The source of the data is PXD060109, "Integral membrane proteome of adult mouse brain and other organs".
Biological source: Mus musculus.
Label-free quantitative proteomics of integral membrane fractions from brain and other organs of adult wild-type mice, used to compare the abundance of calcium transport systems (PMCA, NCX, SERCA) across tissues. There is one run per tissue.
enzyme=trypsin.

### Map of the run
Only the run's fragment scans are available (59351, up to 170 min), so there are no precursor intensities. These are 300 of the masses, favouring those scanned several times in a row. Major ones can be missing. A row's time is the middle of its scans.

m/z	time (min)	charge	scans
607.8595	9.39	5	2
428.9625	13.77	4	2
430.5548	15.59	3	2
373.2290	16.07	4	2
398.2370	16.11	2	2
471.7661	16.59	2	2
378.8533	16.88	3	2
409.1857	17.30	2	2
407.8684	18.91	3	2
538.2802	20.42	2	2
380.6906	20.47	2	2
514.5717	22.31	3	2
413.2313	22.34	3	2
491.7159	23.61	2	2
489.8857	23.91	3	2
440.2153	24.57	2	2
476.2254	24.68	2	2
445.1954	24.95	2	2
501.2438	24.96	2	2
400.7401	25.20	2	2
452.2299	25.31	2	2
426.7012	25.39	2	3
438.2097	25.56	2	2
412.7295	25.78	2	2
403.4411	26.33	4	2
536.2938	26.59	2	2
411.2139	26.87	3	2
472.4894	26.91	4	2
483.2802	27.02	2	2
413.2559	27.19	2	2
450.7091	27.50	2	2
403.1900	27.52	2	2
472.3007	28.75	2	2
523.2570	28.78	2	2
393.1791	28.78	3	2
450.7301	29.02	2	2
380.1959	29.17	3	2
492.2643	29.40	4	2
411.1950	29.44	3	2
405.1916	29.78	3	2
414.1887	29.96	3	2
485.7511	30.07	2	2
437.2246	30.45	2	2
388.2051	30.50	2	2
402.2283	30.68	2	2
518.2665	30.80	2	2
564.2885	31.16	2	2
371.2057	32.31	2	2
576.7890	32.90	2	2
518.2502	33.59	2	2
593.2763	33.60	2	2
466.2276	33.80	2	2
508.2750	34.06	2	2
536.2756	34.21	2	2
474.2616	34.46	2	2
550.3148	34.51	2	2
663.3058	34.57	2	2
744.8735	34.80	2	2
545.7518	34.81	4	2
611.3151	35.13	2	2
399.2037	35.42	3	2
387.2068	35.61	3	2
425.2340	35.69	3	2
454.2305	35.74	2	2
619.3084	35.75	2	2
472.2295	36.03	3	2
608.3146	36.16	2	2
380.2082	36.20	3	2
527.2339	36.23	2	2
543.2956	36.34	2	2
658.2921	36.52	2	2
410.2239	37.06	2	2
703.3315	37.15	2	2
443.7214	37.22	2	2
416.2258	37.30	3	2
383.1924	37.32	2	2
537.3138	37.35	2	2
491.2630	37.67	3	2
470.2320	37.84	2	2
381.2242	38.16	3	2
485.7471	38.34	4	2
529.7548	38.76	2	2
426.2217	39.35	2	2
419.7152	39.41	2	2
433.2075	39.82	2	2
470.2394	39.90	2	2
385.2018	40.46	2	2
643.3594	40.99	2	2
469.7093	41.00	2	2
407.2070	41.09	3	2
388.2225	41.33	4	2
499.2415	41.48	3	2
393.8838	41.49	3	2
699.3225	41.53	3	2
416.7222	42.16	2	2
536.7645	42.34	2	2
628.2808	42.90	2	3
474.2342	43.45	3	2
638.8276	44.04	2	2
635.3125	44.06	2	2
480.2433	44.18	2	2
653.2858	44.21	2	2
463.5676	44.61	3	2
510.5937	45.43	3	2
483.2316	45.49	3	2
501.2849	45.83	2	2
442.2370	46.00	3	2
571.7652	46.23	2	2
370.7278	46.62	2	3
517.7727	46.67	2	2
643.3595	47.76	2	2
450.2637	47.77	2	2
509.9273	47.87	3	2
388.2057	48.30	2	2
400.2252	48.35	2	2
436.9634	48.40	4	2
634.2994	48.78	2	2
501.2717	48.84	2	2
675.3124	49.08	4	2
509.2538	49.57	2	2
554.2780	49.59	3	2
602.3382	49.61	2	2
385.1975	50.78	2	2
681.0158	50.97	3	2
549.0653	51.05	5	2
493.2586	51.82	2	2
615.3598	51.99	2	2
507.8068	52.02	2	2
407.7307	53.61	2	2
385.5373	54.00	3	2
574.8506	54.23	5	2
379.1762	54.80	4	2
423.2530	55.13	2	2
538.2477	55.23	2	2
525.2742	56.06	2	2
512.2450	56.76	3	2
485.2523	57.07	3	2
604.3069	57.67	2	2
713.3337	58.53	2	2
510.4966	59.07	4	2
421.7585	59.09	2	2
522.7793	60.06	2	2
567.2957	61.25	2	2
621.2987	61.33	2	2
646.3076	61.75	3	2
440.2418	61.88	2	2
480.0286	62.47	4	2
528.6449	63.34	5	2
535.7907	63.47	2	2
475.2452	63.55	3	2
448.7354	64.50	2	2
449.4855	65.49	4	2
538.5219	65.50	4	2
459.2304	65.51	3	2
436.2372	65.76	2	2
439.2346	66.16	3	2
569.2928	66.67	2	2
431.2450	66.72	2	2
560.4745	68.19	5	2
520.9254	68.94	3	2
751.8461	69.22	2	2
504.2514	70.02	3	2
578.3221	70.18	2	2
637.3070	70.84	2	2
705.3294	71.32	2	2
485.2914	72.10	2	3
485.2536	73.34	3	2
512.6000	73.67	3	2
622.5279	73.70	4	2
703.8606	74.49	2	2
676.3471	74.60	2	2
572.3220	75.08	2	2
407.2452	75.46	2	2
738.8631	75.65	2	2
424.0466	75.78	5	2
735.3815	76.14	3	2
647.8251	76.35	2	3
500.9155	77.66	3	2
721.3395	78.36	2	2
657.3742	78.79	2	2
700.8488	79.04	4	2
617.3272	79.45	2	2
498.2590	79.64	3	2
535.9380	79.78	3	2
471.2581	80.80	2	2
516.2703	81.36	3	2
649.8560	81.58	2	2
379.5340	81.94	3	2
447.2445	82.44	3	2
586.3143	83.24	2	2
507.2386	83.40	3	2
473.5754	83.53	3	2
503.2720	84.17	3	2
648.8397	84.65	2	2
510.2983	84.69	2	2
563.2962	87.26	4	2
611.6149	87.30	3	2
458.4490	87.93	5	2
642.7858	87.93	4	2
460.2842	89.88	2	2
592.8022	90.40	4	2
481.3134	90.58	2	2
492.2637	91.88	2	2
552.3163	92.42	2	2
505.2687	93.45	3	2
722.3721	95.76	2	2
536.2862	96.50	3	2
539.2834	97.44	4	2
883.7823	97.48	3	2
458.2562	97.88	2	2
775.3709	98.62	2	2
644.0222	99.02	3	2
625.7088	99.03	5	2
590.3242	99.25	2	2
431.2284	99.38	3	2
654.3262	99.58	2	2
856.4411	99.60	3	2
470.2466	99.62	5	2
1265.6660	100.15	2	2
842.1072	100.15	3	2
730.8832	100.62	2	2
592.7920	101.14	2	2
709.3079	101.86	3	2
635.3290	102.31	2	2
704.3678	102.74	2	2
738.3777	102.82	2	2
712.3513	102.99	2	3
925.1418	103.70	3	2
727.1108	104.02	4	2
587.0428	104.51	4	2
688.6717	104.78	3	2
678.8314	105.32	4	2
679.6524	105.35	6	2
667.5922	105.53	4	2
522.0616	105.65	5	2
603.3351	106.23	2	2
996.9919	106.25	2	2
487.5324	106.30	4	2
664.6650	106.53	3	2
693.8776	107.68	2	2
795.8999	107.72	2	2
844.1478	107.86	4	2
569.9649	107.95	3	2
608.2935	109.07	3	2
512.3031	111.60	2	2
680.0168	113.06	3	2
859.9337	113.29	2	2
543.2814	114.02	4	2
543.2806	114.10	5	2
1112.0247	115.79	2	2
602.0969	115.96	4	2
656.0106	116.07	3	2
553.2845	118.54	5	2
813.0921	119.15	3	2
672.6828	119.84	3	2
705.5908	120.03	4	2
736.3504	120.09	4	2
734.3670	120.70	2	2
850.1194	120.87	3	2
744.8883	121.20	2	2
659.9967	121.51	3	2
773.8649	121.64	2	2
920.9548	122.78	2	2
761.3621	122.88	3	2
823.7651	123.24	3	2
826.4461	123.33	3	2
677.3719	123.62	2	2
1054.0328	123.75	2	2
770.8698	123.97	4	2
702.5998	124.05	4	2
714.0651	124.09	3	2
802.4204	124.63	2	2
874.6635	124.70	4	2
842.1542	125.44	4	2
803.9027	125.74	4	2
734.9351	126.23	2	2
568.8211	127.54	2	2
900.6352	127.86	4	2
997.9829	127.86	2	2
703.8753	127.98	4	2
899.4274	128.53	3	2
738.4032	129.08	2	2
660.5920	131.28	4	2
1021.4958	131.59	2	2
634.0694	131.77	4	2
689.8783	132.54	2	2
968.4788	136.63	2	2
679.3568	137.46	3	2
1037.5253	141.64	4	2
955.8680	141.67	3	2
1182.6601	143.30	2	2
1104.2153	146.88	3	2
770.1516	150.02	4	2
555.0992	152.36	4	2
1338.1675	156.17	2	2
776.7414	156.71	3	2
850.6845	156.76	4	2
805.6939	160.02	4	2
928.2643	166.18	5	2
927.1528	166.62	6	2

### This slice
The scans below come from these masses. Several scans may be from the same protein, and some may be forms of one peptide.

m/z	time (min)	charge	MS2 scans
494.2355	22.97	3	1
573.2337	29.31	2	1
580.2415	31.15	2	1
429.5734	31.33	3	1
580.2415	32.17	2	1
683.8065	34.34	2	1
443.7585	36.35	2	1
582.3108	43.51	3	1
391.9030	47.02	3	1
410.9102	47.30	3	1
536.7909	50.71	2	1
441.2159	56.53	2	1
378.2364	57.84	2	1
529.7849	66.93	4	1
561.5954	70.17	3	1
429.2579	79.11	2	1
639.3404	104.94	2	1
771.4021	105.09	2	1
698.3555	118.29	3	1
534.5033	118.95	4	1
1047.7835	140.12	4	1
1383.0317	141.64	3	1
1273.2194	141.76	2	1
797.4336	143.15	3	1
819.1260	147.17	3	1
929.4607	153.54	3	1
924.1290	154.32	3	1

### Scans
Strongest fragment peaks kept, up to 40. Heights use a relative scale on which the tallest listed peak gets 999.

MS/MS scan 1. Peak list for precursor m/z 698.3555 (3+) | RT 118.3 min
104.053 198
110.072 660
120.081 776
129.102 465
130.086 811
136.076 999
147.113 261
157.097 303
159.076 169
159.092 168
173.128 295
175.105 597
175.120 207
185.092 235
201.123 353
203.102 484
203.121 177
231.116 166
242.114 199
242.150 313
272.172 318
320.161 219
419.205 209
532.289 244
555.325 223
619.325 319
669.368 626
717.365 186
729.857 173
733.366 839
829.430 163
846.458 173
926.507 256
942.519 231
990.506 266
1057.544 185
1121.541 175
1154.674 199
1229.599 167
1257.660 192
Interpretation: TTGYVIHSLMGSINSIM(ox)PR
Confidence: 99%
Competing matches: none
Fragment matches:
175.120 → y1 +R
272.172 → y2 +P
419.205 → y3 +M(ox)
532.289 → y4 +I
619.325 → y5 +S
733.366 → y6 +N
846.458 → y7 +I
990.506 → y9 +GS
1121.541 → y10 +M
729.857 → y13(2+) +HSL
203.102 → b2 +TT
555.325 → y5-CH4SO
669.368 → y6-CH4SO
829.430 → y7-NH3
926.507 → y9-CH4SO
1057.544 → y10-CH4SO
1257.660 → y12-CH4SO
185.092 → b2-H2O
242.114 → b3-H2O
1229.599 → b12-H2O
175.105 → a2
159.076 → int(TG)
173.128 → int(SL-CO)
201.123 → int(SL)
320.161 → int(GYV)
104.053 → imm. M
110.072 → imm. H
136.076 → imm. Y

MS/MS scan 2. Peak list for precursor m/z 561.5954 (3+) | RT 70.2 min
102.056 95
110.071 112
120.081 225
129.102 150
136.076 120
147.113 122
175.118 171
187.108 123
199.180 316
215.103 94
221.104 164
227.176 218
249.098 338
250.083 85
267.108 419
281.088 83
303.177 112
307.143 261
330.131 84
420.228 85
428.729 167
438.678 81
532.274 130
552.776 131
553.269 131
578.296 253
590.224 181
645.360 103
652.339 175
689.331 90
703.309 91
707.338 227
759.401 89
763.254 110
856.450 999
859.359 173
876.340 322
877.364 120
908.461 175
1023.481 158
Interpretation: KGDC(cam)EISSVEGTLC(cam)K
Confidence: 99%
Competing matches: none
Fragment matches:
147.113 → y1 +K
307.143 → y2 +C(cam)
420.228 → y3 +L
578.296 → y5 +GT
707.338 → y6 +E
590.224 → b5
703.309 → b6 +I
877.364 → b8 +SS
129.102 → y1-H2O
689.331 → y6-H2O
859.359 → b8-H2O
102.056 → imm. E

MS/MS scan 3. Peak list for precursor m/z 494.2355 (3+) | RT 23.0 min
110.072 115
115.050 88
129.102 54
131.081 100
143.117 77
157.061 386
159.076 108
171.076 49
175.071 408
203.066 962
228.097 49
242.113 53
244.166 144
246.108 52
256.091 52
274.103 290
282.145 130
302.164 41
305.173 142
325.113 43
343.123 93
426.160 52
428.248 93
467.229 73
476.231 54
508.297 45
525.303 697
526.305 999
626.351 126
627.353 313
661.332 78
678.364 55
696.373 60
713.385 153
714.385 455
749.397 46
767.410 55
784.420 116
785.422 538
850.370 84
Interpretation: no confident match
A peptide near this m/z would explain some peaks: SDASTPPSPK, 2+, precursor 493.74. Ions: b2 203.066, y2 244.166, b3 274.103, y4 428.248, y5 525.303, y6 626.351, y7 713.385, y8 784.420

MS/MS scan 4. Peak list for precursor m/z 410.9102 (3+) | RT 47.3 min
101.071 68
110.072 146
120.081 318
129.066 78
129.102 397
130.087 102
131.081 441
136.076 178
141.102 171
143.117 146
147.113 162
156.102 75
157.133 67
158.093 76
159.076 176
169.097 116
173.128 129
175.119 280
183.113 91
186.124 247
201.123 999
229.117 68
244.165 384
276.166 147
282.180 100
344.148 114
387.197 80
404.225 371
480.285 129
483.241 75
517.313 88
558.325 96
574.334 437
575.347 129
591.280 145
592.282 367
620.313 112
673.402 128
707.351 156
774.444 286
Interpretation: SAIK(cam)TVGLQTR
Confidence: 90%
Competing matches: none
Fragment matches:
175.119 → y1 +R
276.166 → y2 +T
404.225 → y3 +Q
517.313 → y4 +L
574.334 → y5 +G
673.402 → y6 +V
774.444 → y7 +T
480.285 → y8(2+) +K(cam)
159.076 → b2 +SA
558.325 → b5 +IK(cam)T
158.093 → y1-NH3
387.197 → y3-NH3
131.081 → a2
244.165 → a3
101.071 → imm. Q

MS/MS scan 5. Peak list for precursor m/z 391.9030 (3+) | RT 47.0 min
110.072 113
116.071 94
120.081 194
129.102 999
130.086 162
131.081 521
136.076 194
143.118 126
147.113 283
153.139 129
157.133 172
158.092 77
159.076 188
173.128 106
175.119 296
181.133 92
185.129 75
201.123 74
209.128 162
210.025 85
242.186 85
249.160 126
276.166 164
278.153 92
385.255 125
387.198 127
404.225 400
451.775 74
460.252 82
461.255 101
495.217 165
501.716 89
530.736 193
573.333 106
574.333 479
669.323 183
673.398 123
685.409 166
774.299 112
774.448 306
Relative to scan 4, the neutral mass is about 57.02 Da lighter. The peaks in common include scan 4's b2, y1, y2, y3, y5, y6 and y7. Moved by the same mass, divided by the ion's charge: that scan's y8(2+) to 451.775.
Interpretation: SAIKTVGLQTR
Confidence: 99%
Competing matches: none
Fragment matches:
175.119 → y1 +R
276.166 → y2 +T
404.225 → y3 +Q
574.333 → y5 +GL
673.398 → y6 +V
774.448 → y7 +T
451.775 → y8(2+) +K
159.076 → b2 +SA
158.092 → y1-NH3
387.198 → y3-NH3
131.081 → a2

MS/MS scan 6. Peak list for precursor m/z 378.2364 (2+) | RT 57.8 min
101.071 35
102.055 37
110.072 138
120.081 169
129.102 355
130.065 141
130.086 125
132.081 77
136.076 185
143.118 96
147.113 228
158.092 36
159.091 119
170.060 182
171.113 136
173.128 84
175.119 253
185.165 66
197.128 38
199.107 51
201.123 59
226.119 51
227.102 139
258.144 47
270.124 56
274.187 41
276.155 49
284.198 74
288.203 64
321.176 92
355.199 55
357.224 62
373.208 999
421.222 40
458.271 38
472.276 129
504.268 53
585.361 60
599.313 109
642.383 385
Interpretation: LGLVPEK
Confidence: 90%
Competing matches: LGIVPEK (10%)
Fragment matches for the leading candidate:
147.113 → y1 +K
276.155 → y2 +E
373.208 → y3 +P
472.276 → y4 +V
585.361 → y5 +L
642.383 → y6 +G
171.113 → b2 +LG
284.198 → b3 +L
129.102 → y1-H2O
130.086 → y1-NH3
258.144 → y2-H2O
355.199 → y3-H2O
143.118 → a2
197.128 → int(VP)
199.107 → int(PE-CO)
227.102 → int(PE)
102.055 → imm. E

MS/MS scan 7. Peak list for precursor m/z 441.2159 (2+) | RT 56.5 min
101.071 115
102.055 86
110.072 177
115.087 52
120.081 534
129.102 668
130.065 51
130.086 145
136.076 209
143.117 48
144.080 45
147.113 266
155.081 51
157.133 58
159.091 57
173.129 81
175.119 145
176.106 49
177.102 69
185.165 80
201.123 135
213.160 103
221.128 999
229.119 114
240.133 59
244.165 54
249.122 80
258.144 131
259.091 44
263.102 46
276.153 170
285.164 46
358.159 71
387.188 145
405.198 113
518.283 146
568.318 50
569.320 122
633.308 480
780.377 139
Interpretation: TFDIEEK
Confidence: 90%
Competing matches: TFDLEEK (10%)
Fragment matches for the leading candidate:
147.113 → y1 +K
276.153 → y2 +E
405.198 → y3 +E
518.283 → y4 +I
633.308 → y5 +D
780.377 → y6 +F
249.122 → b2 +TF
129.102 → y1-H2O
130.086 → y1-NH3
258.144 → y2-H2O
387.188 → y3-H2O
221.128 → a2
201.123 → int(DI-CO)
229.119 → int(DI)
259.091 → int(EE)
263.102 → int(FD)
358.159 → int(DIE)
102.055 → imm. E
120.081 → imm. F

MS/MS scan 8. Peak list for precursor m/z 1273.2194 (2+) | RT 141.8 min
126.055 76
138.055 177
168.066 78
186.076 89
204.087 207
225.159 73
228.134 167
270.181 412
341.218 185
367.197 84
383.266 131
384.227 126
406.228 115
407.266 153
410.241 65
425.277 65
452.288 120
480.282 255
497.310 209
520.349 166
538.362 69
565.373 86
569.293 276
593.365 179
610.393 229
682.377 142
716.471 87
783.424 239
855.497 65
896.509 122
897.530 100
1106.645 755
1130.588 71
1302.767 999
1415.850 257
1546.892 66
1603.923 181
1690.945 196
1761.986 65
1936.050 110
Interpretation: GVILNISSASGMLPVPLLTIYSATK
Confidence: 99%
Competing matches: none
Fragment matches:
406.228 → y4
569.293 → y5 +Y
682.377 → y6 +I
783.424 → y7 +T
896.509 → y8 +L
1106.645 → y10 +PL
1302.767 → y12 +PV
1415.850 → y13 +L
1546.892 → y14 +M
1603.923 → y15 +G
1690.945 → y16 +S
1761.986 → y17 +A
1936.050 → y19 +SS
270.181 → b3 +GVI
383.266 → b4 +L
497.310 → b5 +N
610.393 → b6 +I
855.497 → b9 +SSA
1130.588 → b12 +SGM
480.282 → b5-NH3
593.365 → b6-NH3
228.134 → int(LN)
341.218 → int(ILN)
407.266 → int(LPVP)
425.277 → int(PLLT)
520.349 → int(PVPLL)
538.362 → int(PLLTI)

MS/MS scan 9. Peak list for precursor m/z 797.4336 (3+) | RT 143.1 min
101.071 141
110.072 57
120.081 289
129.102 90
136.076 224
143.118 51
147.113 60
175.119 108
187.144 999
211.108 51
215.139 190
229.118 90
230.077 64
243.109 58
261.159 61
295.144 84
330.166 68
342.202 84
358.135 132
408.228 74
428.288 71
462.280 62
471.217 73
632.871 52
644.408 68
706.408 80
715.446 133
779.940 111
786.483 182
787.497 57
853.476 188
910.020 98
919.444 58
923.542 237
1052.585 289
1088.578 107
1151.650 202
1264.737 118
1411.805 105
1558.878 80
Interpretation: TIDNQLFFFLVEHAASGIVLR
Confidence: 99%
Competing matches: none
Fragment matches:
175.119 → y1 +R
644.408 → y6
715.446 → y7 +A
786.483 → y8 +A
923.542 → y9 +H
1052.585 → y10 +E
1151.650 → y11 +V
1264.737 → y12 +L
632.871 → y12(2+)
1411.805 → y13 +F
706.408 → y13(2+)
1558.878 → y14 +F
779.940 → y14(2+)
853.476 → y15(2+) +F
910.020 → y16(2+) +L
1088.578 → y19(2+) +DNQ
215.139 → b2 +TI
330.166 → b3 +D
187.144 → a2
229.118 → int(ID)
230.077 → int(DN)
243.109 → int(NQ)
261.159 → int(LF)
295.144 → int(FF)
342.202 → int(LVE)
358.135 → int(DNQ)
408.228 → int(LFF)
471.217 → int(IDNQ)
101.071 → imm. Q
110.072 → imm. H
120.081 → imm. F

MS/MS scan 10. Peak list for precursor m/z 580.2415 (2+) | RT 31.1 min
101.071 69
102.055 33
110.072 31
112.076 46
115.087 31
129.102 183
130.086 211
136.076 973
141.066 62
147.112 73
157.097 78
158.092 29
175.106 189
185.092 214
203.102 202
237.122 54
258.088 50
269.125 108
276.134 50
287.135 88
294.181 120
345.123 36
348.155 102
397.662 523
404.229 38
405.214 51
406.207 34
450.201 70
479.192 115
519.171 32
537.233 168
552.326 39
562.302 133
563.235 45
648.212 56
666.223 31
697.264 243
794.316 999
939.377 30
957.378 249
Interpretation: TTYPC(cam)SC(cam)E(me)K
Confidence: 90%
Competing matches: none
Fragment matches:
147.112 → y1 +K
450.201 → y3 +C(cam)E(me)
537.233 → y4 +S
697.264 → y5 +C(cam)
794.316 → y6 +P
397.662 → y6(2+)
957.378 → y7 +Y
479.192 → y7(2+)
203.102 → b2 +TT
129.102 → y1-H2O
130.086 → y1-NH3
939.377 → y7-H2O
185.092 → b2-H2O
348.155 → b3-H2O
175.106 → a2
258.088 → int(PC(cam))
345.123 → int(PC(cam)S)
648.212 → int(PC(cam)SC(cam)E(me))
136.076 → imm. Y

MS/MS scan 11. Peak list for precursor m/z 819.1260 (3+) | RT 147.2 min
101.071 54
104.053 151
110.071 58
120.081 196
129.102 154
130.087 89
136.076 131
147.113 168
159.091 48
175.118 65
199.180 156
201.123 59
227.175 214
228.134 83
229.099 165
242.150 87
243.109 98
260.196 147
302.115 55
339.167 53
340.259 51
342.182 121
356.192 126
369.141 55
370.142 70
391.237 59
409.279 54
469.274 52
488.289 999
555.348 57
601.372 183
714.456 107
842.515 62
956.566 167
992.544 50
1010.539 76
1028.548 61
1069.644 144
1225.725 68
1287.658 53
Interpretation: LLLQSLGDSTMAGVLNQLLPMIK
Confidence: 99%
Competing matches: none
Fragment matches:
147.113 → y1 +K
260.196 → y2 +I
391.237 → y3 +M
488.289 → y4 +P
601.372 → y5 +L
714.456 → y6 +L
842.515 → y7 +Q
956.566 → y8 +N
1069.644 → y9 +L
1225.725 → y11 +GV
227.175 → b2 +LL
340.259 → b3 +L
555.348 → b5 +QS
1287.658 → b13
129.102 → y1-H2O
130.087 → y1-NH3
1010.539 → b10-H2O
199.180 → a2
201.123 → int(SL)
228.134 → int(LN)
229.099 → int(PM)
242.150 → int(LQ)
243.109 → int(NQ)
342.182 → int(LPM)
356.192 → int(LNQ)
469.274 → int(LNQL)
101.071 → imm. Q
104.053 → imm. M

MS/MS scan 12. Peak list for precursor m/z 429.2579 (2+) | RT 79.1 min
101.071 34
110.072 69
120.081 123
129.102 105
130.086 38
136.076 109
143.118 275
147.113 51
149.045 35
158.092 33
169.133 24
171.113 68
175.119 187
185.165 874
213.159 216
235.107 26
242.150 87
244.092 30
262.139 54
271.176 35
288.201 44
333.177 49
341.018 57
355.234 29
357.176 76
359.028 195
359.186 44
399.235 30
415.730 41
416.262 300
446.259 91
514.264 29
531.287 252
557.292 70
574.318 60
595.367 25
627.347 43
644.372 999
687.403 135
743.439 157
Interpretation: GLLQLADK
Confidence: 99%
Competing matches: none
Fragment matches:
147.113 → y1 +K
262.139 → y2 +D
333.177 → y3 +A
446.259 → y4 +L
574.318 → y5 +Q
687.403 → y6 +L
171.113 → b2 +GL
129.102 → y1-H2O
130.086 → y1-NH3
557.292 → y5-NH3
143.118 → a2
101.071 → imm. Q

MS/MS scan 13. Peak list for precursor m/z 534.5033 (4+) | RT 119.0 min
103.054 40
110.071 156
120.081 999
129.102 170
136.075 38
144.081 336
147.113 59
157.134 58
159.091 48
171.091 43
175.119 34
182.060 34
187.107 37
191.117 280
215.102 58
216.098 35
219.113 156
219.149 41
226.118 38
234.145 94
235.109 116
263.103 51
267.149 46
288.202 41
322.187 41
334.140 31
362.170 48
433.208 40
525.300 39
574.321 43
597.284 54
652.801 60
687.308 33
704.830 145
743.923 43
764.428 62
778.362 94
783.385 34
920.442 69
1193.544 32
Interpretation: AFVDFFSQC(cam)LHEEYKSK
Confidence: 99%
Competing matches: none
Fragment matches:
147.113 → y1 +K
234.145 → y2 +S
525.300 → y4 +YK
783.385 → y6 +EE
920.442 → y7 +H
597.284 → y9(2+) +C(cam)L
704.830 → y11(2+) +SQ
778.362 → y12(2+) +F
219.113 → b2 +AF
433.208 → b4 +VD
129.102 → y1-H2O
652.801 → y10-NH3(2+)
191.117 → a2
187.107 → int(VD-CO)
215.102 → int(VD)
216.098 → int(SQ)
235.109 → int(FS)
263.103 → int(DF)
362.170 → int(FVD)
110.071 → imm. H
120.081 → imm. F
136.075 → imm. Y

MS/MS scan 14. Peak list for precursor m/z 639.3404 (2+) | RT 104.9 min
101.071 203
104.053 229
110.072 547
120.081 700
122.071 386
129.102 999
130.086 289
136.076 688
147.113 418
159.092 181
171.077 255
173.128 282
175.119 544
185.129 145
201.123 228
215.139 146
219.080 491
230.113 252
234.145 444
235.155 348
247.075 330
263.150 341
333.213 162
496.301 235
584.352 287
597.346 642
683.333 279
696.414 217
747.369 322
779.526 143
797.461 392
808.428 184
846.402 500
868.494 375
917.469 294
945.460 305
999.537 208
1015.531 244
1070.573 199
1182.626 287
Interpretation: unassigned

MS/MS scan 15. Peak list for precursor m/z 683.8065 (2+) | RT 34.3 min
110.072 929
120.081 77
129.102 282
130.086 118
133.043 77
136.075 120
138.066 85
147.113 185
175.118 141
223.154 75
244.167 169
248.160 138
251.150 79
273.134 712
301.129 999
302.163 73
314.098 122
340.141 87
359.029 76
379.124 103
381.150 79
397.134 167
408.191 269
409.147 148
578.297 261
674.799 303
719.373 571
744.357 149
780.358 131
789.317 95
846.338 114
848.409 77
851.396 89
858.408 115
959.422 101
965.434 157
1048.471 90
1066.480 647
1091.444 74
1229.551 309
Interpretation: HYTNASDGLC(cam)TK
Confidence: 99%
Competing matches: none
Fragment matches:
147.113 → y1 +K
248.160 → y2 +T
408.191 → y3 +C(cam)
578.297 → y5 +GL
780.358 → y7 +SD
851.396 → y8 +A
965.434 → y9 +N
1066.480 → y10 +T
1229.551 → y11 +Y
301.129 → b2 +HY
789.317 → b7
846.338 → b8 +G
959.422 → b9 +L
129.102 → y1-H2O
130.086 → y1-NH3
1048.471 → y10-H2O
273.134 → a2
674.799 → p-H2O(2+)
110.072 → imm. H
133.043 → imm. C(cam)
136.075 → imm. Y

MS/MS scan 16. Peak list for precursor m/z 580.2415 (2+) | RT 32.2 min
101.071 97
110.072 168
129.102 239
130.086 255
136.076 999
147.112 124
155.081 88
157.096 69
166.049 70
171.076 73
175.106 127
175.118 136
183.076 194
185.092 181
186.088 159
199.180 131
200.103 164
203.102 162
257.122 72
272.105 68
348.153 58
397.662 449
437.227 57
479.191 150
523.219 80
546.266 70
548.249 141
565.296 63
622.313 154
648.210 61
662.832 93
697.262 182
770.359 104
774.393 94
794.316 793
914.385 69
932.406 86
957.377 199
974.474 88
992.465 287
Same precursor as scan 10. A modification may sit on another residue here, which would move the fragments between the two sites. Recurring here: that scan's b2, y1, y5, y6, y6(2+), y7 and y7(2+).
Interpretation: TTYPC(pam)SC(cam)EK
Confidence: 90%
Competing matches: none
Fragment matches:
147.112 → y1 +K
523.219 → y4 +SC(cam)E
697.262 → y5 +C(pam)
794.316 → y6 +P
397.662 → y6(2+)
957.377 → y7 +Y
479.191 → y7(2+)
203.102 → b2 +TT
129.102 → y1-H2O
130.086 → y1-NH3
185.092 → b2-H2O
348.153 → b3-H2O
175.106 → a2
272.105 → int(PC(pam))
648.210 → int(PC(pam)SC(cam)E)
136.076 → imm. Y

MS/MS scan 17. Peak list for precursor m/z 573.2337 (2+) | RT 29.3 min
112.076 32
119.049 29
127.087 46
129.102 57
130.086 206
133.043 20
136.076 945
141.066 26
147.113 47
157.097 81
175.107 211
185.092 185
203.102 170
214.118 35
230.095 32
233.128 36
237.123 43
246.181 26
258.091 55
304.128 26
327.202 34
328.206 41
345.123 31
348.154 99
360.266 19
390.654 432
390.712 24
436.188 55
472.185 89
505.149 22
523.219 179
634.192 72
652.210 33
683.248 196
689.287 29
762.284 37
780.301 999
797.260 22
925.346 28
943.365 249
Compared with scan 10, the neutral mass is about 14.02 Da lighter. The peaks in common include that scan's b2 and y1. Moved by the same mass, divided by the ion's charge: that scan's y3 to 436.188, y4 to 523.219, y5 to 683.248, y6 to 780.301, y6(2+) to 390.654.
Interpretation: TTYPC(cam)SC(cam)EK
Confidence: 99%
Competing matches: none
Fragment matches:
147.113 → y1 +K
436.188 → y3 +C(cam)E
523.219 → y4 +S
683.248 → y5 +C(cam)
780.301 → y6 +P
390.654 → y6(2+)
943.365 → y7 +Y
472.185 → y7(2+)
203.102 → b2 +TT
129.102 → y1-H2O
130.086 → y1-NH3
762.284 → y6-H2O
925.346 → y7-H2O
185.092 → b2-H2O
348.154 → b3-H2O
175.107 → a2
230.095 → int(PC(cam)-CO)
258.091 → int(PC(cam))
345.123 → int(PC(cam)S)
505.149 → int(PC(cam)SC(cam))
634.192 → int(PC(cam)SC(cam)E)
133.043 → imm. C(cam)
136.076 → imm. Y

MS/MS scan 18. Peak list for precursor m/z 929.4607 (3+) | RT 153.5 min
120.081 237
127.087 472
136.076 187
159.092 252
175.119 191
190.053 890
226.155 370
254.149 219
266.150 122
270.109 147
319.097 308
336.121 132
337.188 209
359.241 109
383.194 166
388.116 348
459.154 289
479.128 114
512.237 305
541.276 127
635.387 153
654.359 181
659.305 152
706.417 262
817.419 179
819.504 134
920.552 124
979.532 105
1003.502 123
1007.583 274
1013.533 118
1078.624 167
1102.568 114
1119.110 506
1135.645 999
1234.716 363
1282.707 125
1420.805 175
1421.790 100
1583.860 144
Interpretation: (ac)-M(ox)EC(cam)APPAAGFLYWVGASTIAYLALR
Confidence: 99%
Competing matches: none
Fragment matches:
175.119 → y1 +R
359.241 → y3 +AL
635.387 → y5 +YL
706.417 → y6 +A
819.504 → y7 +I
920.552 → y8 +T
1007.583 → y9 +S
1078.624 → y10 +A
1135.645 → y11 +G
1234.716 → y12 +V
1420.805 → y13 +W
1583.860 → y14 +Y
1119.110 → y21(2+)
190.053 → b1 +(ac)-M(ox)
319.097 → b2 +E
479.128 → b3 +C(cam)
1013.533 → y19-NH3(2+)
266.150 → int(APP)
337.188 → int(APPA)
541.276 → int(PPAAGF)
120.081 → imm. F
136.076 → imm. Y
159.092 → imm. W

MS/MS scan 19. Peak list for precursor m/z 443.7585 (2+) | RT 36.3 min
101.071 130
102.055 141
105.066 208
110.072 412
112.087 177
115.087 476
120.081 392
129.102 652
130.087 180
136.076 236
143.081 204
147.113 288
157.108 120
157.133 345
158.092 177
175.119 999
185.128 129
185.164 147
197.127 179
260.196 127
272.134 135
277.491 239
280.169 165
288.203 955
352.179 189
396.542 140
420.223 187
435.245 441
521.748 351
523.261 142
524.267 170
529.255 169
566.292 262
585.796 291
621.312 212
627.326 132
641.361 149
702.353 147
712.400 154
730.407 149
Interpretation: REELLAR
Confidence: 45%
Competing matches: RLEEALR (30%); RDVLDLR (5%)
Fragment matches for the leading candidate:
175.119 → y1 +R
730.407 → y6
641.361 → b5
712.400 → b6 +A
157.108 → y1-H2O
158.092 → y1-NH3
435.245 → p-NH3(2+)
102.055 → imm. E
112.087 → imm. R-NH3

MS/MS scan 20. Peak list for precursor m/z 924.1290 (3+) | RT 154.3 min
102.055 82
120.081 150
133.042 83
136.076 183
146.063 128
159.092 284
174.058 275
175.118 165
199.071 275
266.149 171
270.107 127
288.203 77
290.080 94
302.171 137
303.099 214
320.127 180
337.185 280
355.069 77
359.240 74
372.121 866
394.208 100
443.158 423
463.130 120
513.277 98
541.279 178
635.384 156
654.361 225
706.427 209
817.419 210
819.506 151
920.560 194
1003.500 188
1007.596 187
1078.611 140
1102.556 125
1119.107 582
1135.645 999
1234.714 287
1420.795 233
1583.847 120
Relative to scan 18, the neutral mass is about 16.00 Da lighter. Recurring here: that scan's y8, y9, y10, y11, y12, y13, y14 and y21(2+). Moved by the same mass: that scan's b1 to 174.058, b2 to 303.099, b3 to 463.130.
Interpretation: (ac)-MEC(cam)APPAAGFLYWVGASTIAYLALR
Confidence: 99%
Competing matches: none
Fragment matches:
175.118 → y1 +R
288.203 → y2 +L
359.240 → y3 +A
635.384 → y5 +YL
706.427 → y6 +A
819.506 → y7 +I
920.560 → y8 +T
1007.596 → y9 +S
1078.611 → y10 +A
1135.645 → y11 +G
1234.714 → y12 +V
1420.795 → y13 +W
1583.847 → y14 +Y
1119.107 → y21(2+)
174.058 → b1 +(ac)-M
303.099 → b2 +E
463.130 → b3 +C(cam)
146.063 → a1
266.149 → int(APP)
290.080 → int(EC(cam))
302.171 → int(STI)
337.185 → int(APPA)
394.208 → int(PPAAG)
541.279 → int(PPAAGF)
102.055 → imm. E
120.081 → imm. F
133.042 → imm. C(cam)
136.076 → imm. Y
159.092 → imm. W

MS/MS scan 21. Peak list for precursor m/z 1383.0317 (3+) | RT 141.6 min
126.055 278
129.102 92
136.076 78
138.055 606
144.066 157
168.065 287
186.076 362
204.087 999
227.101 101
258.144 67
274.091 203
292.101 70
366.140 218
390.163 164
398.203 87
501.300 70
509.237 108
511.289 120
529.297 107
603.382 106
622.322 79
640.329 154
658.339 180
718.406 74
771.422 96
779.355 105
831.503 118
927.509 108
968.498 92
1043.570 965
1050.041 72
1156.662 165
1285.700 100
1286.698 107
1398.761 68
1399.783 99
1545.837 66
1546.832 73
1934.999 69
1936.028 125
Interpretation: TGLSGLEIGVLVNNVGM(ox)SYEYPEYFLEIPDLDNTIKK
Confidence: 90%
Competing matches: none
Fragment matches:
603.382 → y5
718.406 → y6 +D
831.503 → y7 +L
1043.570 → y9 +PD
1156.662 → y10 +I
1285.700 → y11 +E
1398.761 → y12 +L
1545.837 → y13 +F
1934.999 → y16 +PEY
529.297 → b6
658.339 → b7 +E
771.422 → b8 +I
927.509 → b10 +GV
129.102 → y1-H2O
398.203 → b5-H2O
511.289 → b6-H2O
640.329 → b7-H2O
501.300 → a6
258.144 → int(GLS)
390.163 → int(EYP)
779.355 → int(PEYFLE)
136.076 → imm. Y
1286.698 → y11 13C
1546.832 → y13 13C

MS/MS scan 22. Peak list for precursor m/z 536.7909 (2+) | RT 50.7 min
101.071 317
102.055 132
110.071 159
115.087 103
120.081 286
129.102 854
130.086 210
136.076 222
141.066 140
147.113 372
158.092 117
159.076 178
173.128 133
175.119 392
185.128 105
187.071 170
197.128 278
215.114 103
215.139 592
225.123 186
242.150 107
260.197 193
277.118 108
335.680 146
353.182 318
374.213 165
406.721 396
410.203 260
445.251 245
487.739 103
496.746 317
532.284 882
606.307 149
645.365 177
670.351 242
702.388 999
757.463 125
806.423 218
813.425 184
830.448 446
Interpretation: ELQGLSAAQR
Confidence: 99%
Competing matches: none
Fragment matches:
175.119 → y1 +R
374.213 → y3 +AQ
445.251 → y4 +A
532.284 → y5 +S
645.365 → y6 +L
702.388 → y7 +G
830.448 → y8 +Q
158.092 → y1-NH3
813.425 → y8-NH3
406.721 → y8-H2O(2+)
225.123 → b2-H2O
353.182 → b3-H2O
410.203 → b4-H2O
102.055 → a1
215.139 → a2
141.066 → int(SA-H2O)
159.076 → int(SA)
242.150 → int(LQ)
101.071 → imm. Q

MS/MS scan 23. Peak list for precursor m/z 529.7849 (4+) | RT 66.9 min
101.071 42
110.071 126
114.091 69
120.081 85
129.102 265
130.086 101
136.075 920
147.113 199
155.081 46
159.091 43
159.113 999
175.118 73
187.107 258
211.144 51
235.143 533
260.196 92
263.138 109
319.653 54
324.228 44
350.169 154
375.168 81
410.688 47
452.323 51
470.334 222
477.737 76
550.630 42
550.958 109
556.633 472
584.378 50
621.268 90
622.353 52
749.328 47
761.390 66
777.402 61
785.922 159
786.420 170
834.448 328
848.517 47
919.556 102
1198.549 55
Interpretation: SVYVPGNNTHQASYKPLLK
Confidence: 99%
Competing matches: none
Fragment matches:
147.113 → y1 +K
260.196 → y2 +L
470.334 → y4 +PL
848.517 → y7 +SYK
919.556 → y8 +A
785.922 → y14(2+)
834.448 → y15(2+) +P
556.633 → y15(3+)
187.107 → b2 +SV
350.169 → b3 +Y
129.102 → y1-H2O
130.086 → y1-NH3
452.323 → y4-H2O
777.402 → y14-NH3(2+)
159.113 → a2
155.081 → int(PG)
211.144 → int(PL)
235.143 → int(VY-CO)
263.138 → int(VY)
324.228 → int(PLL)
621.268 → int(PGNNTH)
101.071 → imm. Q
110.071 → imm. H
136.075 → imm. Y
786.420 → y14(2+) 13C

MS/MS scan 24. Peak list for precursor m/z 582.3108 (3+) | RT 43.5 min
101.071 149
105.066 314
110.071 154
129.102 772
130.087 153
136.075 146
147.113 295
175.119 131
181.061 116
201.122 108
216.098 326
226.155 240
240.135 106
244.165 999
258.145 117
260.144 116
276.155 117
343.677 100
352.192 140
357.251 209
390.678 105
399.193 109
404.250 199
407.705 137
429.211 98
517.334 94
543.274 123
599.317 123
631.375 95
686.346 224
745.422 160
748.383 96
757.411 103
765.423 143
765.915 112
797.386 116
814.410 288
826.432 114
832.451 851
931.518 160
Interpretation: SQDKLNQVSNNIKEK
Confidence: 99%
Competing matches: none
Fragment matches:
147.113 → y1 +K
276.155 → y2 +E
404.250 → y3 +K
517.334 → y4 +I
631.375 → y5 +N
745.422 → y6 +N
832.451 → y7 +S
931.518 → y8 +V
765.423 → y13(2+)
216.098 → b2 +SQ
686.346 → b6
343.677 → b6(2+)
814.410 → b7 +Q
407.705 → b7(2+)
129.102 → y1-H2O
130.087 → y1-NH3
258.145 → y2-H2O
797.386 → b7-NH3
399.193 → b7-NH3(2+)
429.211 → int(NQVS)
101.071 → imm. Q

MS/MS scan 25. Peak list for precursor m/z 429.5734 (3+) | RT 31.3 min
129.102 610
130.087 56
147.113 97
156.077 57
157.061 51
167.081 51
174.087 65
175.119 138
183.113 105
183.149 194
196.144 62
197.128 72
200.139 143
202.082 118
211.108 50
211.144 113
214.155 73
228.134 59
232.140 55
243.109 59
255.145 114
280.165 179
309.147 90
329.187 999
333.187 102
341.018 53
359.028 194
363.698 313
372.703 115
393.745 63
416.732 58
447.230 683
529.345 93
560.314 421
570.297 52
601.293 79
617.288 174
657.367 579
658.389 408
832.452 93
Relative to scan 24, this peptide measures about 458.21 Da lighter. Shared peaks include that scan's y1 and y7. Shifted by that mass: scan 24's b6 to 228.134 (b2 here).
Interpretation: LNQVSNNIKEK
Confidence: 90%
Competing matches: none
Fragment matches:
147.113 → y1 +K
832.452 → y7
416.732 → y7(2+)
228.134 → b2 +LN
129.102 → y1-H2O
130.087 → y1-NH3
211.108 → b2-NH3
200.139 → a2

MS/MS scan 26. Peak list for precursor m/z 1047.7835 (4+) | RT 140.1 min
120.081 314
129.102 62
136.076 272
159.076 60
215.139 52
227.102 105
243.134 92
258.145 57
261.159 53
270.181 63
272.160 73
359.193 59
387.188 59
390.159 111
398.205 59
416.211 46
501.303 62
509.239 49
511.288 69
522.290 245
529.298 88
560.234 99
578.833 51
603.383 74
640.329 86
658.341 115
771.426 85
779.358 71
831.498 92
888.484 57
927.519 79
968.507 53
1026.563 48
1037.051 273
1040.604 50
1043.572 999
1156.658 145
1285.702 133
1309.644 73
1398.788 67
Interpretation: unidentified

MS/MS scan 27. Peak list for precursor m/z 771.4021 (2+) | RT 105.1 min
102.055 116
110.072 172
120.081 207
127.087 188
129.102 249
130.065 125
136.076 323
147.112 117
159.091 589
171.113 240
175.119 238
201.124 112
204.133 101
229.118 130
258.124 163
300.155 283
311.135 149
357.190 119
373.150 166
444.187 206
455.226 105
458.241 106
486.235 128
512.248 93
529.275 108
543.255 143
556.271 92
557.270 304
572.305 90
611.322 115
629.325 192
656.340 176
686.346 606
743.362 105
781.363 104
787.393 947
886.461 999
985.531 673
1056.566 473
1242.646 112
Interpretation: LGEWAVVTGGTD(-h2o)GIGK
Confidence: 55%
Competing matches: LGEWAVVTGGT(-h2o)DGIGK (30%)
Fragment matches for the leading candidate:
147.112 → y1 +K
204.133 → y2 +G
572.305 → y6
629.325 → y7 +G
686.346 → y8 +G
787.393 → y9 +T
886.461 → y10 +V
985.531 → y11 +V
1056.566 → y12 +A
1242.646 → y13 +W
171.113 → b2 +LG
300.155 → b3 +E
486.235 → b4 +W
557.270 → b5 +A
656.340 → b6 +V
129.102 → y1-H2O
458.241 → a4
529.275 → a5
201.124 → int(VT)
258.124 → int(WA)
357.190 → int(WAV)
373.150 → int(GEW)
444.187 → int(GEWA)
102.055 → imm. E
159.091 → imm. W

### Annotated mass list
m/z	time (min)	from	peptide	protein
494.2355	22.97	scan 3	no label	-
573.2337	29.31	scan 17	TTYPC(cam)SC(cam)EK	Cd82
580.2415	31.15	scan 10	TTYPC(cam)SC(cam)E(me)K	Cd82
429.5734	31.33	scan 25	LNQVSNNIKEK	Hsd17b12
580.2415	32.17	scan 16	TTYPC(pam)SC(cam)EK	Cd82
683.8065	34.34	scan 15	HYTNASDGLC(cam)TK	Lck
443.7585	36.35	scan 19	REELLAR (only a guess)	Itgb7 (or a close relative), if the peptide is right
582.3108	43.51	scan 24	SQDKLNQVSNNIKEK	Hsd17b12
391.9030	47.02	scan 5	SAIKTVGLQTR	Hsd17b12
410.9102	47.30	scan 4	SAIK(cam)TVGLQTR	Hsd17b12
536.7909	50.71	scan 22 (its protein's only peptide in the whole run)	ELQGLSAAQR	Tmc6 (rests on one peptide)
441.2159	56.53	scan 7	TFDIEEK	B3GNT2 (or a close relative)
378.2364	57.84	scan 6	LGLVPEK	B3GNT2
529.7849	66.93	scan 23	SVYVPGNNTHQASYKPLLK	Scfd2
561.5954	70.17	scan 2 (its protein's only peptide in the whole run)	KGDC(cam)EISSVEGTLC(cam)K	Cd302 (rests on one peptide)
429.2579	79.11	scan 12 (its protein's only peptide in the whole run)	GLLQLADK	Nipal1 (rests on one peptide)
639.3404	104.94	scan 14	no label	-
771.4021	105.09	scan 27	LGEWAVVTGGTD(-h2o)GIGK (site uncertain)	Hsd17b12
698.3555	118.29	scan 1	TTGYVIHSLMGSINSIM(ox)PR	Hsd17b12
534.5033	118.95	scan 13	AFVDFFSQC(cam)LHEEYKSK	Hsd17b12
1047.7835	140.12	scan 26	no label	-
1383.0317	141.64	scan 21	TGLSGLEIGVLVNNVGM(ox)SYEYPEYFLEIPDLDNTIKK	Hsd17b12
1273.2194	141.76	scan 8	GVILNISSASGMLPVPLLTIYSATK	Hsd17b12
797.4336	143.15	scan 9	TIDNQLFFFLVEHAASGIVLR	Itgb7
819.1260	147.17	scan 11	LLLQSLGDSTMAGVLNQLLPMIK	Scfd2
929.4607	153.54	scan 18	(ac)-M(ox)EC(cam)APPAAGFLYWVGASTIAYLALR	Hsd17b12
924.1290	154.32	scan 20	(ac)-MEC(cam)APPAAGFLYWVGASTIAYLALR	Hsd17b12

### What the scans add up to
- Scans 1, 4, 5, 8, 13, 18, 20, 21, 24, 25 and 27: 9 peptides of Very-long-chain 3-oxoacyl-CoA reductase (Hsd17b12, O70503). These scans cover residues 1-25, 49-64, 83-97, 120-156, 182-223 and 258-287 of its 312 residues.
- Scans 6 and 7: 2 peptides of N-acetyllactosaminide beta-1,3-N-acetylglucosaminyltransferase 2 (B3GNT2, Q9Z222). These scans cover residues 343-349 and 355-361 of its 397 residues. 1 of the peptides could also come from a close relative.
- Scans 11 and 23: 2 peptides of Sec1 family domain-containing protein 2 (Scfd2, Q8BTY8). These scans cover residues 434-456 and 559-577 of its 684 residues.